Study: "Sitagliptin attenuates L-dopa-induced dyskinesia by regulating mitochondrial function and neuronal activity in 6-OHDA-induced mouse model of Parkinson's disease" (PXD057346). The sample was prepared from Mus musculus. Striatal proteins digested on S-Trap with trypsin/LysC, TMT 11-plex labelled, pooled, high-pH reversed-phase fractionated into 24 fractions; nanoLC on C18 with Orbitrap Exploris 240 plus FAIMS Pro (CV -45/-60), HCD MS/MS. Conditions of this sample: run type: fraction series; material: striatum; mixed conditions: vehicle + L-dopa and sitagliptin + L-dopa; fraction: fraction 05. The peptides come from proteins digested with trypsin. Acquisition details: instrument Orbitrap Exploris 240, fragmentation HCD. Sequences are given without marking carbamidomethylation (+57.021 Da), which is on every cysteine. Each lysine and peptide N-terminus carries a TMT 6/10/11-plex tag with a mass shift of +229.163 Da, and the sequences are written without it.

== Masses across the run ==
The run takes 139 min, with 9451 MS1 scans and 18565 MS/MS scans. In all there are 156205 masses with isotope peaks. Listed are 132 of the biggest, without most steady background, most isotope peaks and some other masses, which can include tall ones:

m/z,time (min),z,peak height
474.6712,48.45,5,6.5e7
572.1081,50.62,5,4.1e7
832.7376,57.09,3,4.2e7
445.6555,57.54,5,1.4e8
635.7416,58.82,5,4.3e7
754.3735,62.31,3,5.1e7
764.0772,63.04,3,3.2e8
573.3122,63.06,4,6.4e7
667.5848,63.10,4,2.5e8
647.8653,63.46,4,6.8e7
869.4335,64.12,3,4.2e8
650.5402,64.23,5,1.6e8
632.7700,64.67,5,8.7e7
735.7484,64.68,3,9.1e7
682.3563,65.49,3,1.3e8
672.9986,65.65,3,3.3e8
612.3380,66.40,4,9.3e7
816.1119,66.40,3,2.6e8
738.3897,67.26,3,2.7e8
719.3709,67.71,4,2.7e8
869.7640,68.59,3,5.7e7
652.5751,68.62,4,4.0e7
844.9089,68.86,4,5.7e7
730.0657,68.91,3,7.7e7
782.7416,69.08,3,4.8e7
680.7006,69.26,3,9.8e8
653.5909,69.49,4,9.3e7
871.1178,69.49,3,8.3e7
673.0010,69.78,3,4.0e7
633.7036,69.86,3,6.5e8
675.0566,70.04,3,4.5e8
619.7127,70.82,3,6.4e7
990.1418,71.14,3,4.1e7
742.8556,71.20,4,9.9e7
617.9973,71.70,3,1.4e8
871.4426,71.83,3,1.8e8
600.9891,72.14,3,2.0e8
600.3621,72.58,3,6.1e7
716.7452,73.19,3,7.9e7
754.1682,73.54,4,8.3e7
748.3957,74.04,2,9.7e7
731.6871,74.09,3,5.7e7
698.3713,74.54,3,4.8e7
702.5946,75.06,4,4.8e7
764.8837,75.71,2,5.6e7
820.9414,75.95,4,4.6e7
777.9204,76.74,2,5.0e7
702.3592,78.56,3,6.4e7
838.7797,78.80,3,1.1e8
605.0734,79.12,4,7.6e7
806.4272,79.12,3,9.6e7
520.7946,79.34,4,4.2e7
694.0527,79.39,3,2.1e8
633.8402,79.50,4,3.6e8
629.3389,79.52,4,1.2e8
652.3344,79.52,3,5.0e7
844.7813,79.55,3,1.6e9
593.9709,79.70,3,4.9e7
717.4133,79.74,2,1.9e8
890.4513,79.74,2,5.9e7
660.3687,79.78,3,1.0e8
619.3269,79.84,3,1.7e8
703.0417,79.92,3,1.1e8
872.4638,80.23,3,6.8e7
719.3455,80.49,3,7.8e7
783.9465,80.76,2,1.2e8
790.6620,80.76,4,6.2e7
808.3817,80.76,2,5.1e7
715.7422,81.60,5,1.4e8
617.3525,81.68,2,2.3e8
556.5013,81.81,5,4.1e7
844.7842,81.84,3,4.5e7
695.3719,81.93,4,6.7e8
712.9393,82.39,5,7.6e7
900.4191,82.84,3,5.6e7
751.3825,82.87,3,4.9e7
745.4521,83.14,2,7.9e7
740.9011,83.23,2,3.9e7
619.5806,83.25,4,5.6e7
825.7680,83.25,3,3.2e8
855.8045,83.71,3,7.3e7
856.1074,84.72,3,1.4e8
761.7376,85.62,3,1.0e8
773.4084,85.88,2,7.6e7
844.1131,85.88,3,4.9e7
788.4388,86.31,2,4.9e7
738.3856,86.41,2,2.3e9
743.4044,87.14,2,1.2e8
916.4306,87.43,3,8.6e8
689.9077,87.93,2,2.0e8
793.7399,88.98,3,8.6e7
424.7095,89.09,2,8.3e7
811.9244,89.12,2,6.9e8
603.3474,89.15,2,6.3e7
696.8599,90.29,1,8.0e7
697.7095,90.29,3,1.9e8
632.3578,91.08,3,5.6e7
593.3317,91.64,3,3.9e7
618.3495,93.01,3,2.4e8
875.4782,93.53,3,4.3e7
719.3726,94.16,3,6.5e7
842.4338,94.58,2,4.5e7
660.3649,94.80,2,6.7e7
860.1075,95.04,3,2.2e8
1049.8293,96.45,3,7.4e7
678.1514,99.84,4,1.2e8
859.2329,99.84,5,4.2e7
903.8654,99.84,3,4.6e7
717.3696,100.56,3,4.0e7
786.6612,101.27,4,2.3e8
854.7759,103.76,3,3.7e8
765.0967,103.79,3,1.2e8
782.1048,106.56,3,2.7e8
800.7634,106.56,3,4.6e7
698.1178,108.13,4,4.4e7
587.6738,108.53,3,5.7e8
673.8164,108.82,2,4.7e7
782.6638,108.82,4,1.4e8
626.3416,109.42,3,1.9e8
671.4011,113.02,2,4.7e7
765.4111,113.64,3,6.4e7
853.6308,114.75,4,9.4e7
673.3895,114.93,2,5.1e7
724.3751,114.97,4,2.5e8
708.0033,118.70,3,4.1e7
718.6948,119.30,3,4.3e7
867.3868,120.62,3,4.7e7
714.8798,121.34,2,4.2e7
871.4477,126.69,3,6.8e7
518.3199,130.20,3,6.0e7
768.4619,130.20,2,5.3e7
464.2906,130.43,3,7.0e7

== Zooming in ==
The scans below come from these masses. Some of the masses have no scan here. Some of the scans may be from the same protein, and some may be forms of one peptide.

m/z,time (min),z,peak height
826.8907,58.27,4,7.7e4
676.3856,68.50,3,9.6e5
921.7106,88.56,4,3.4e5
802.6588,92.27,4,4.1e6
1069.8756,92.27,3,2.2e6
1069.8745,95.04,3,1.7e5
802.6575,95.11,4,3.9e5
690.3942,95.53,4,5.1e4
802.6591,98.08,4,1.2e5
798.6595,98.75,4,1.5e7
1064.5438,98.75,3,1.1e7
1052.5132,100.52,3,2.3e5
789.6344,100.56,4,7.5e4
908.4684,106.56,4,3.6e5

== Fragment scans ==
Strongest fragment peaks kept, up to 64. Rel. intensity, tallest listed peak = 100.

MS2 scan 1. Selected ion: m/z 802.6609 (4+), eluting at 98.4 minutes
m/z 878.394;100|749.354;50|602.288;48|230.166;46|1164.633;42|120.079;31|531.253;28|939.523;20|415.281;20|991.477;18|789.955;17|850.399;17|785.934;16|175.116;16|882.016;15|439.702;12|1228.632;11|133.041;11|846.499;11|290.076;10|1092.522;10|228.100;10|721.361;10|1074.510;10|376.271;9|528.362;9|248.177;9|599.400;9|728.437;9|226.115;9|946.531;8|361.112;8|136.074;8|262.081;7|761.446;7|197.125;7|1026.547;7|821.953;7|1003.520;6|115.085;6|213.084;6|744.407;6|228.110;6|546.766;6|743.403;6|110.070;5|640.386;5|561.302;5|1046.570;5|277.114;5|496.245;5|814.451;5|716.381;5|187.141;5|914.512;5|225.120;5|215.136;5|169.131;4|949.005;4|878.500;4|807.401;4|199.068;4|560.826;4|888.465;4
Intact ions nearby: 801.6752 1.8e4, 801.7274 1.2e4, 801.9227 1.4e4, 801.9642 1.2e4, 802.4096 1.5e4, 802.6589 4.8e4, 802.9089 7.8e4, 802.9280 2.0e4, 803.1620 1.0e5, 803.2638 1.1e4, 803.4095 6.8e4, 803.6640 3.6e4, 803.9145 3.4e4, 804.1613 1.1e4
Explained peaks: Imm-F at 120.079, Imm-C(cam) at 133.041, internal-PV-CO at 169.131, y1 at 175.116, internal-LT-CO at 187.141, internal-PV at 197.125, internal-LT at 215.136, internal-PQ at 226.115, tag ion at 230.166, internal-TC at 262.081, internal-FE at 277.114, internal-CE at 290.076, internal-CEA at 361.112, internal-GK at 415.281, internal-IGK at 528.362, b3 at 531.253, y4 at 561.302, internal-AIGK at 599.400, b4 at 602.288, internal-GKPQ at 640.386, a5 at 721.361, y6-CH4SO at 743.403, b5 at 749.354, y12-CH4SO(2+) at 789.955, y6 at 807.401, y12(2+) at 821.953, y13-CH4SO(2+) at 846.499, a6 at 850.399, b6 at 878.394, y13(2+) at 878.500, y7-H2O at 888.465, y8-CH4SO at 939.523, b7 at 991.477, y8 at 1003.520, b8-H2O at 1074.510, b8 at 1092.522, y10-CH4SO at 1164.633, y10 at 1228.632
Top hit: EGDAFELTCEAIGKPQPVM(ox)VTWVR (highly likely)

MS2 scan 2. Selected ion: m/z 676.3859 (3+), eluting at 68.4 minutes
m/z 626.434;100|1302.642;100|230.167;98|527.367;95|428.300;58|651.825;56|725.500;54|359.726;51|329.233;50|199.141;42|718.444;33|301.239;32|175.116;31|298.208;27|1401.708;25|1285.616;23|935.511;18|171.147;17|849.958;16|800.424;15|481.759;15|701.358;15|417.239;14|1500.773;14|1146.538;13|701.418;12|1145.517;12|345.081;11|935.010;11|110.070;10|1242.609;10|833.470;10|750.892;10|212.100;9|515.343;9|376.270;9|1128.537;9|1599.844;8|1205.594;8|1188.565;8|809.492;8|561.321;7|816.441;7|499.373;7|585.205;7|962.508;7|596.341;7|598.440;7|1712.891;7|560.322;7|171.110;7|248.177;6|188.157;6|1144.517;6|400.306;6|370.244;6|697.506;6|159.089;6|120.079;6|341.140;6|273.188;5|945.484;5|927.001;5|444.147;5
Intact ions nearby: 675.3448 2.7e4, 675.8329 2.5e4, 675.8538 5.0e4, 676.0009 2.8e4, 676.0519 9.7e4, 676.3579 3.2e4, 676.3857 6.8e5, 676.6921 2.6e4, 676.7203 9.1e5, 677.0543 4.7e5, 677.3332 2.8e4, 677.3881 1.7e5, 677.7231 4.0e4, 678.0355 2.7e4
Explained peaks: Imm-W at 159.089, internal-VV-CO at 171.147, y1 at 175.116, internal-VV at 199.141, internal-PN at 212.100, tag ion at 230.167, internal-VVV at 298.208, a1 at 301.239, b1 at 329.233, internal-PNE at 341.140, y3(2+) at 359.726, a2 at 400.306, y4(2+) at 417.239, b2 at 428.300, y5(2+) at 481.759, a3 at 499.373, y2-NH3 at 515.343, b3 at 527.367, internal-PNEED at 585.205, a4 at 598.440, b4 at 626.434, y8(2+) at 651.825, a5 at 697.506, y9(2+) at 701.358, y3-NH3 at 701.418, y3 at 718.444, b5 at 725.500, y10(2+) at 750.892, y11(2+) at 800.424, y4-NH3 at 816.441, y4 at 833.470, y12(2+) at 849.958, y5-NH3 at 945.484, y5 at 962.508, y7-NH3 at 1188.565, y7 at 1205.594, y8-NH3 at 1285.616, y8 at 1302.642, y9 at 1401.708, y10 at 1500.773, y11 at 1599.844
Top hit: VVVVVPNEEDWKR (almost certain)

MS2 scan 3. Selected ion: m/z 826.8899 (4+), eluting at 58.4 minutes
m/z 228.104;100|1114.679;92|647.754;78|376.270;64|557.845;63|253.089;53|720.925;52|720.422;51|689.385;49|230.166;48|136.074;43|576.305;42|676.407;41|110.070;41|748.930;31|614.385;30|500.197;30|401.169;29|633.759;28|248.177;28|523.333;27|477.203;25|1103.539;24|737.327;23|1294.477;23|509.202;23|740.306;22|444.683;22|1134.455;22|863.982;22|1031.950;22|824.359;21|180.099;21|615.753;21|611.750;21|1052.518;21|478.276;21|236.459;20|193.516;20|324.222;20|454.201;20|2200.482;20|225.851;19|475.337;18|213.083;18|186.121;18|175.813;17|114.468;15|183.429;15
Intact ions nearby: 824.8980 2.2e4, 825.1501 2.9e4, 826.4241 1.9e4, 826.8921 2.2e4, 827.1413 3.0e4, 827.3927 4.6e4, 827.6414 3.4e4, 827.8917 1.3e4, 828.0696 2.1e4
Explained peaks: -
Top hit: no confident match

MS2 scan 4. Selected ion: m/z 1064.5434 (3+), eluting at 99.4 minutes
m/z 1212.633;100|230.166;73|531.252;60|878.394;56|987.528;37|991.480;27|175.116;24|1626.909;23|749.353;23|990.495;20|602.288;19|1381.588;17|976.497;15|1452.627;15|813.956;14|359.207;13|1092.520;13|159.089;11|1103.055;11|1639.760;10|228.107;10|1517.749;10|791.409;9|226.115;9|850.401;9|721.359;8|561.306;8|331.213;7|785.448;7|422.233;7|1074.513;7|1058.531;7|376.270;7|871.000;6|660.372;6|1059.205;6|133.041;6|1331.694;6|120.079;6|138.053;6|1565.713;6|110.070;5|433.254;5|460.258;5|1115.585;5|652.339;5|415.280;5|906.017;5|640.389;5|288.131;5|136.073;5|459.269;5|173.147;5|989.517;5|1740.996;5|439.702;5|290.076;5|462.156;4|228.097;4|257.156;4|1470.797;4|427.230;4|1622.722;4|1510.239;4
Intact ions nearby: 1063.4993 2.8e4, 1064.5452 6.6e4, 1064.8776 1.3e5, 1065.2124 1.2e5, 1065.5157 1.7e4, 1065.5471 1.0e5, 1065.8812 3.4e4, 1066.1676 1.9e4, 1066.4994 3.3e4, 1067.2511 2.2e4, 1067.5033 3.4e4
Compared with scan 1, the neutral mass is about 16.01 Da lighter. Shared peaks include that scan's b3, b4, b5, b6, b7, b8, y1 and y4. Moved by the same mass, divided by the ion's charge: that scan's y6 to 791.409, y8 to 987.528, y10 to 1212.633, y12(2+) to 813.956.
Explained peaks: Imm-F at 120.079, Imm-C(cam) at 133.041, Imm-W at 159.089, y1 at 175.116, internal-PQ at 226.115, tag ion at 230.166, y2-NH3 at 257.156, internal-TW at 288.131, internal-CE at 290.076, a1 at 331.213, b1 at 359.207, internal-GK at 415.280, internal-PQPV at 422.233, internal-PVMV at 427.230, y3 at 460.258, internal-TCEA at 462.156, b3 at 531.252, y4 at 561.306, b4 at 602.288, internal-GKPQ at 640.389, internal-PQPVMV at 652.339, y5 at 660.372, a5 at 721.359, b5 at 749.353, y11(2+) at 785.448, y6 at 791.409, y12(2+) at 813.956, a6 at 850.401, b6 at 878.394, y14(2+) at 906.017, y8 at 987.528, b14(2+) at 990.495, b7 at 991.480, precursor-H2O(3+) at 1058.531, b8-H2O at 1074.513, b8 at 1092.520, b16(2+) at 1103.055, y9 at 1115.585, y10 at 1212.633, b10 at 1381.588, b11 at 1452.627, b12 at 1565.713, b13 at 1622.722, y12 at 1626.909
Top hit: EGDAFELTCEAIGKPQPVMVTWVR (almost certain)

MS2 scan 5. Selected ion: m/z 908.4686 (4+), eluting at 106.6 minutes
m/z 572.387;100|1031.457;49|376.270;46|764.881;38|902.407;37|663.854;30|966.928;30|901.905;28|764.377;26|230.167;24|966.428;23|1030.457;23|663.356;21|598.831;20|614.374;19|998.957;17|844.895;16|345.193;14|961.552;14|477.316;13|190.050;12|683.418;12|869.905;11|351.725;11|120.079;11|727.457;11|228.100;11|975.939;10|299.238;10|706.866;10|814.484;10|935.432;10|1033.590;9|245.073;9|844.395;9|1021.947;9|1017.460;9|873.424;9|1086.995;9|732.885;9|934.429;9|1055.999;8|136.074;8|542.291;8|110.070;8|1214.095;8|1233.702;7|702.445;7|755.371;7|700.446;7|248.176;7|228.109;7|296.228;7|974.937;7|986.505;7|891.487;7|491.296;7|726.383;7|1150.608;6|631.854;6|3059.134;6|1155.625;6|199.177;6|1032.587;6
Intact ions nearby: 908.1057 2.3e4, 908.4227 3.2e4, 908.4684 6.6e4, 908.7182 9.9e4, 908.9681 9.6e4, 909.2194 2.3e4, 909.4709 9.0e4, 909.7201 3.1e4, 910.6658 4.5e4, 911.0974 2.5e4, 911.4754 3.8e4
Explained peaks: Imm-F at 120.079, tag ion at 230.167, internal-DE at 245.073, b2(2+) at 351.725, y1 at 376.270, b5(2+) at 542.291, y3 at 572.387, b6(2+) at 598.831, b7(2+) at 663.356, b7(2+)+i at 663.854, y4-NH3 at 683.418, y4 at 700.446, b2 at 702.445, b8(2+) at 706.866, b9-H2O(2+) at 755.371, b9(2+) at 764.377, b9(2+)+i at 764.881, y5 at 814.484, b10(2+) at 844.395, b10(2+)+i at 844.895, b11(2+) at 901.905, b11(2+)+i at 902.407, y6 at 961.552, b12(2+) at 966.428, b12(2+)+i at 966.928, b13-NH3(2+) at 1021.947, b13(2+) at 1030.457, y7 at 1032.587, b14(2+) at 1086.995
Top hit: KDM(ox)SFLESDCDEQLLITVAFNQPVK (almost certain)

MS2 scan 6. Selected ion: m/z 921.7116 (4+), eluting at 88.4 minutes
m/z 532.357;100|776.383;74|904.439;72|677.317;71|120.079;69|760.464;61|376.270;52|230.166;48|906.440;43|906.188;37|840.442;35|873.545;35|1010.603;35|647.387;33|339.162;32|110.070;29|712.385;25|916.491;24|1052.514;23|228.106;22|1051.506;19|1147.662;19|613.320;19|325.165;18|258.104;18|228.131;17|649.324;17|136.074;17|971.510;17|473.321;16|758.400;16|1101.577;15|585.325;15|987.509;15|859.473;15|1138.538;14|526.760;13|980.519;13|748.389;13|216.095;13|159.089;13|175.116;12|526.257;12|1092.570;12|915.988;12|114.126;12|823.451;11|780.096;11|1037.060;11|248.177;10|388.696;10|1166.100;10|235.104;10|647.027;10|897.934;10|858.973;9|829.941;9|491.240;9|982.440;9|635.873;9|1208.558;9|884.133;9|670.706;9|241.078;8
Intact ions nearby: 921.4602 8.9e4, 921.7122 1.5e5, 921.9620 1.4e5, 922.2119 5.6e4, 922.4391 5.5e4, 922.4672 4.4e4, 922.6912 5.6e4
Explained peaks: Imm-H at 110.070, Imm-F at 120.079, Imm-W at 159.089, internal-SQ at 216.095, internal-VQ at 228.131, tag ion at 230.166, internal-FS at 235.104, internal-QE at 258.104, y1 at 376.270, b3 at 491.240, y3 at 532.357, b4-CH4SO at 613.320, y4 at 647.387, a4 at 649.324, b4 at 677.317, b5-CH4SO at 712.385, a5 at 748.389, y11-NH3(2+) at 758.400, y5 at 760.464, b5 at 776.383, y12(2+) at 823.451, b6-CH4SO at 840.442, y13(2+) at 858.973, y13(2+)+i at 859.473, y6 at 873.545, b6 at 904.439, y14(2+) at 915.988, y14(2+)+i at 916.491, y15-NH3(2+) at 971.510, b7-CH4SO at 987.509, y7 at 1010.603, b7 at 1051.506, b7+i at 1052.514, y17-NH3(2+) at 1092.570, b8 at 1138.538, y8 at 1147.662
Top hit: GM(ox)GWVQFSSQEELQNALQQEHHIIDGVK with an M+1 precursor (about even); else GM(ox)GWVQFSSQEELQN(deam)ALQQEHHIIDGVK (less likely); else GM(ox)GWVQFSSQEELQ(deam)NALQQEHHIIDGVK (less likely)

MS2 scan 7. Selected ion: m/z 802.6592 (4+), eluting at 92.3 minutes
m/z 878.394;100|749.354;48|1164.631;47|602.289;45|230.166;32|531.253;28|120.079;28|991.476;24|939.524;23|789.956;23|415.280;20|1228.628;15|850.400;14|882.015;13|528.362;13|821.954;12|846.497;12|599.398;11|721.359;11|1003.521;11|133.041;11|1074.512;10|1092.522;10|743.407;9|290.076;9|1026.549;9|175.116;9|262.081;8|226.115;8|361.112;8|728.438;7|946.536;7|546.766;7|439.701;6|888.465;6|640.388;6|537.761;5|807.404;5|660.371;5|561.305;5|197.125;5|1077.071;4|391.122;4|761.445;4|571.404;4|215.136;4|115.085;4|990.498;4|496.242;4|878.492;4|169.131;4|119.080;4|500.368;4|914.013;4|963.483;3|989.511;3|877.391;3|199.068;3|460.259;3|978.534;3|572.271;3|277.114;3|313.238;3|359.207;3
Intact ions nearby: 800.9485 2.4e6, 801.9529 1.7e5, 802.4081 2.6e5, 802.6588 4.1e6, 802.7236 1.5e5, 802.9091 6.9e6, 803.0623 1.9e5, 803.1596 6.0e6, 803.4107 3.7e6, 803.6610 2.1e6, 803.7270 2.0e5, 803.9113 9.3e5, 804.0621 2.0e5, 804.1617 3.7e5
Same precursor as scan 1, but 6 min earlier. The peaks in common include that scan's b8, y1, y4, y6, y8, y10, y12(2+) and y13(2+).
Explained peaks: Imm-F at 120.079, Imm-C(cam) at 133.041, internal-PV-CO at 169.131, y1 at 175.116, internal-PV at 197.125, internal-LT at 215.136, internal-PQ at 226.115, tag ion at 230.166, internal-TC at 262.081, internal-FE at 277.114, internal-CE at 290.076, b1 at 359.207, internal-CEA at 361.112, internal-TCE at 391.122, internal-GK at 415.280, y3 at 460.259, internal-IGK at 528.362, b3 at 531.253, y4 at 561.305, internal-AIGK at 599.398, b4 at 602.289, internal-GKPQ at 640.388, y5 at 660.371, a5 at 721.359, y6-CH4SO at 743.407, b5 at 749.354, y12-CH4SO(2+) at 789.956, y6 at 807.404, y12(2+) at 821.954, y13-CH4SO(2+) at 846.497, a6 at 850.400, b6 at 878.394, y13(2+) at 878.492, y14-CH4SO(2+) at 882.015, y7-H2O at 888.465, y14(2+) at 914.013, y8-CH4SO at 939.524, y15-CH4SO(2+) at 946.536, a7 at 963.483, y15(2+) at 978.534, b14(2+) at 990.498, b7 at 991.476, y8 at 1003.521, b8-H2O at 1074.512, b8 at 1092.522, y10-CH4SO at 1164.631, y10 at 1228.628
Top hit: EGDAFELTCEAIGKPQPVM(ox)VTWVR (almost certain)

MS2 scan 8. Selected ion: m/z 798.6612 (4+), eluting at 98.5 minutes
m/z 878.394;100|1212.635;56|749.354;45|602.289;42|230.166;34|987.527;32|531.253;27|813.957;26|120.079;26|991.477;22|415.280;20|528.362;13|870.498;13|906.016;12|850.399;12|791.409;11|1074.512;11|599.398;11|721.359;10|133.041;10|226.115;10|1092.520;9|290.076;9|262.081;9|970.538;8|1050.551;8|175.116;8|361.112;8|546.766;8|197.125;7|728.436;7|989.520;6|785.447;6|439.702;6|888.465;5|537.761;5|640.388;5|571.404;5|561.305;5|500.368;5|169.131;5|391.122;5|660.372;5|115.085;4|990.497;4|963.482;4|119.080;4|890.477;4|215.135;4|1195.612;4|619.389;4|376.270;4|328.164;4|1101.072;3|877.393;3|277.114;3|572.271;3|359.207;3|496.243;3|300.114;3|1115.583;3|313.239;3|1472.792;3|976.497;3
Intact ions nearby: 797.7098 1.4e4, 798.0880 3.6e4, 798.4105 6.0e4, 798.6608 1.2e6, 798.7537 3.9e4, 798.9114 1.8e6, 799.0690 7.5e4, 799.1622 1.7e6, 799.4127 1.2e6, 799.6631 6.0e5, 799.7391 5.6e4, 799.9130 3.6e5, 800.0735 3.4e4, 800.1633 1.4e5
The same neutral mass as scan 4, in a different charge state. The peaks in common include scan 4's y5, y6, y8, y9, y10, y11(2+), y12(2+) and y14(2+).
Explained peaks: Imm-F at 120.079, Imm-C(cam) at 133.041, internal-PV-CO at 169.131, y1 at 175.116, internal-PV at 197.125, internal-LT at 215.135, internal-PQ at 226.115, tag ion at 230.166, internal-TC at 262.081, internal-FE at 277.114, internal-CE at 290.076, internal-PVM at 328.164, b1 at 359.207, internal-CEA at 361.112, internal-TCE at 391.122, internal-GK at 415.280, internal-IGK at 528.362, b3 at 531.253, y4 at 561.305, internal-AIGK at 599.398, b4 at 602.289, internal-GKPQ at 640.388, y5 at 660.372, a5 at 721.359, b5 at 749.354, y11(2+) at 785.447, y6 at 791.409, y12(2+) at 813.957, a6 at 850.399, y13(2+) at 870.498, b6 at 878.394, y7 at 890.477, y14(2+) at 906.016, a7 at 963.482, y15(2+) at 970.538, y8 at 987.527, b14(2+) at 990.497, b7 at 991.477, y16(2+) at 1050.551, b8-H2O at 1074.512, b8 at 1092.520, y17(2+) at 1101.072, y9 at 1115.583, y10-NH3 at 1195.612, y10 at 1212.635
Top hit: EGDAFELTCEAIGKPQPVMVTWVR (almost certain)

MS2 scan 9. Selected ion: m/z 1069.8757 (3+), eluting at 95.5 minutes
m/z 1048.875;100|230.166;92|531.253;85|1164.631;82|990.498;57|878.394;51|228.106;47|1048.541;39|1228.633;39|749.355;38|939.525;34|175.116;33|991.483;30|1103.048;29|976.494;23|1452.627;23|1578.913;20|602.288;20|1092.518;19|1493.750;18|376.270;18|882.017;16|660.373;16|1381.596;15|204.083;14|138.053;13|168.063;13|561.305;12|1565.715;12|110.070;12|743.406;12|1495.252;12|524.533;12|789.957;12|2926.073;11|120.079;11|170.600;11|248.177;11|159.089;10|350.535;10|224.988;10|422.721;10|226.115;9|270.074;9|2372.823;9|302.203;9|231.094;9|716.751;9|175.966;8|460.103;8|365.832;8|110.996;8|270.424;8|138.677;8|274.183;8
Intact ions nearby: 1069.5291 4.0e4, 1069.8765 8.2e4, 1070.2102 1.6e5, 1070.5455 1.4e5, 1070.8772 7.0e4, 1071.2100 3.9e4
Same neutral mass as scan 7, at another charge, but 3 min later. Recurring here: scan 7's b6, b7, b8, b14(2+), y1, y4, y5 and y10.
Explained peaks: Imm-F at 120.079, Imm-W at 159.089, y1 at 175.116, tag ion at 230.166, y2 at 274.183, b3 at 531.253, y4 at 561.305, b4 at 602.288, y5 at 660.373, y6-CH4SO at 743.406, b5 at 749.355, b6 at 878.394, y8-CH4SO at 939.525, b14(2+) at 990.498, b7 at 991.483, precursor-CH4SO(3+) at 1048.541, precursor-CH4SO(3+)+i at 1048.875, b8 at 1092.518, b16(2+) at 1103.048, y10-CH4SO at 1164.631, y10 at 1228.633, b10 at 1381.596, b11 at 1452.627, b12 at 1565.715, y12-CH4SO at 1578.913
Top hit: EGDAFELTCEAIGKPQPVM(ox)VTWVR (almost certain)

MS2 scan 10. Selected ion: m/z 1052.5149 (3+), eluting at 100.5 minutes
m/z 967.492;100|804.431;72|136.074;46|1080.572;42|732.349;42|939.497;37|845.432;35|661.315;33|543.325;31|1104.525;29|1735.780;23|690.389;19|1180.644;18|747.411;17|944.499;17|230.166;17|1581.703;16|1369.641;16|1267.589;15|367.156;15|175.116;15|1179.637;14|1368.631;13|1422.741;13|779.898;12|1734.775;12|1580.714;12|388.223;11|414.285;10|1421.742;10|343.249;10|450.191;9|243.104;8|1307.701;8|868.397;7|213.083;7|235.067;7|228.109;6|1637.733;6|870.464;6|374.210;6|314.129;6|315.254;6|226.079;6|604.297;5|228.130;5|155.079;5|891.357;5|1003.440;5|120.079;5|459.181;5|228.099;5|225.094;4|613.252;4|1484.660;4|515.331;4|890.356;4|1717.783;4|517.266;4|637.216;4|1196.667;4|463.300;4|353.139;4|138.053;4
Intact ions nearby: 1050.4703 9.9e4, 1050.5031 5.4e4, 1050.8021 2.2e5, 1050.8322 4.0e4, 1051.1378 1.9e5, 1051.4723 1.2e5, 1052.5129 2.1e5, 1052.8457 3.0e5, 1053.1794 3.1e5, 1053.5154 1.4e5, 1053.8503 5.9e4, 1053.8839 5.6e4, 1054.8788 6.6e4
Explained peaks: Imm-F at 120.079, Imm-Y at 136.074, internal-PG at 155.079, y1 at 175.116, internal-PD at 213.083, internal-VQ at 228.130, tag ion at 230.166, internal-QN at 243.104, internal-PDT at 314.129, a1 at 315.254, b1 at 343.249, internal-PGPD at 367.156, y3 at 388.223, b2 at 414.285, a3 at 515.331, y4 at 517.266, b3 at 543.325, y5 at 604.297, internal-PDTYC at 637.216, y6 at 661.315, b4 at 690.389, y7 at 732.349, b5 at 747.411, b6 at 804.431, y8 at 845.432, a7 at 939.497, y9 at 944.499, b7 at 967.492, b8 at 1080.572, y10 at 1104.525, b9 at 1179.637, b9+i at 1180.644, y11 at 1267.589, b10 at 1307.701, y12 at 1368.631, y12+i at 1369.641, b11 at 1421.742, b11+i at 1422.741, y14 at 1580.714, y15 at 1637.733, y16 at 1734.775, y16+i at 1735.780
Top hit: IAEFGGYIVQNPGPDTYCVIAGSENVR (almost certain)

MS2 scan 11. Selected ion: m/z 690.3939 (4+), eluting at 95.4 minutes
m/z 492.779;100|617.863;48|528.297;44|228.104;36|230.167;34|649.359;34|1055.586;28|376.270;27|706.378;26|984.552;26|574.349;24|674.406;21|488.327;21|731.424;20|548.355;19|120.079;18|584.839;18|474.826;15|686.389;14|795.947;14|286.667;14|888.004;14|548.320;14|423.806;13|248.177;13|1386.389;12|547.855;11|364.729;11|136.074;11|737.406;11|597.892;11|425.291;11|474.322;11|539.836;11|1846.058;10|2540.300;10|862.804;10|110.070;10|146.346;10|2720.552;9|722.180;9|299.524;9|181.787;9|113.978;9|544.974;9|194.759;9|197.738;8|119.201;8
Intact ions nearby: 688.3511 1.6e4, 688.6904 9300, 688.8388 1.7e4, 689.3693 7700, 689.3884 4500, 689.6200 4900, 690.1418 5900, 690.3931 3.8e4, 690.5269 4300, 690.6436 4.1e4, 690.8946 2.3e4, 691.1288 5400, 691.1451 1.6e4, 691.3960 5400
Explained peaks: tag ion at 230.167, b3(2+) at 286.667, y1 at 376.270, y3(2+) at 423.806, y4(2+) at 488.327, b7(2+) at 492.779, b8(2+) at 528.297, y6(2+) at 574.349, b9(2+) at 584.839, y7(2+) at 617.863, b10(2+) at 649.359, y8(2+) at 674.406, b11(2+) at 706.378, y9(2+) at 731.424, y10(2+) at 795.947, y12(2+) at 888.004, b7 at 984.552, b8 at 1055.586
Top hit: ARDAILDALENLSGDELKK (almost certain)

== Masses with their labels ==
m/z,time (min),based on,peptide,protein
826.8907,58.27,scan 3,unlabelled,-
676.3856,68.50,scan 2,VVVVVPNEEDWKR,Hnrnpul2
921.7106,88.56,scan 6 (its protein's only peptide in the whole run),GM(ox)GWVQFSSQEELQNALQQEHHIIDGVK with an M+1 precursor (modification uncertain),Slirp (rests on one peptide)
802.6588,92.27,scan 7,EGDAFELTCEAIGKPQPVM(ox)VTWVR,Cadm1
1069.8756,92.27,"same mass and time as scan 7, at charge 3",EGDAFELTCEAIGKPQPVM(ox)VTWVR,Cadm1
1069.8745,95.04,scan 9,EGDAFELTCEAIGKPQPVM(ox)VTWVR,Cadm1
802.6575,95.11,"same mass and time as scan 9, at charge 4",EGDAFELTCEAIGKPQPVM(ox)VTWVR,Cadm1
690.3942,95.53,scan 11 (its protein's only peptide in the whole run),ARDAILDALENLSGDELKK,Pycard (rests on one peptide)
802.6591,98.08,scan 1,EGDAFELTCEAIGKPQPVM(ox)VTWVR,Cadm1
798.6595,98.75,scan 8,EGDAFELTCEAIGKPQPVMVTWVR,Cadm1
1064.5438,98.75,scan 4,EGDAFELTCEAIGKPQPVMVTWVR,Cadm1
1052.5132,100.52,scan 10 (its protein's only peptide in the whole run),IAEFGGYIVQNPGPDTYCVIAGSENVR,Lig4 (rests on one peptide)
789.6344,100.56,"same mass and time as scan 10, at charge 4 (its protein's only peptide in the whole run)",IAEFGGYIVQNPGPDTYCVIAGSENVR,Lig4 (rests on one peptide)
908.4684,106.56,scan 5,KDM(ox)SFLESDCDEQLLITVAFNQPVK,Txnl1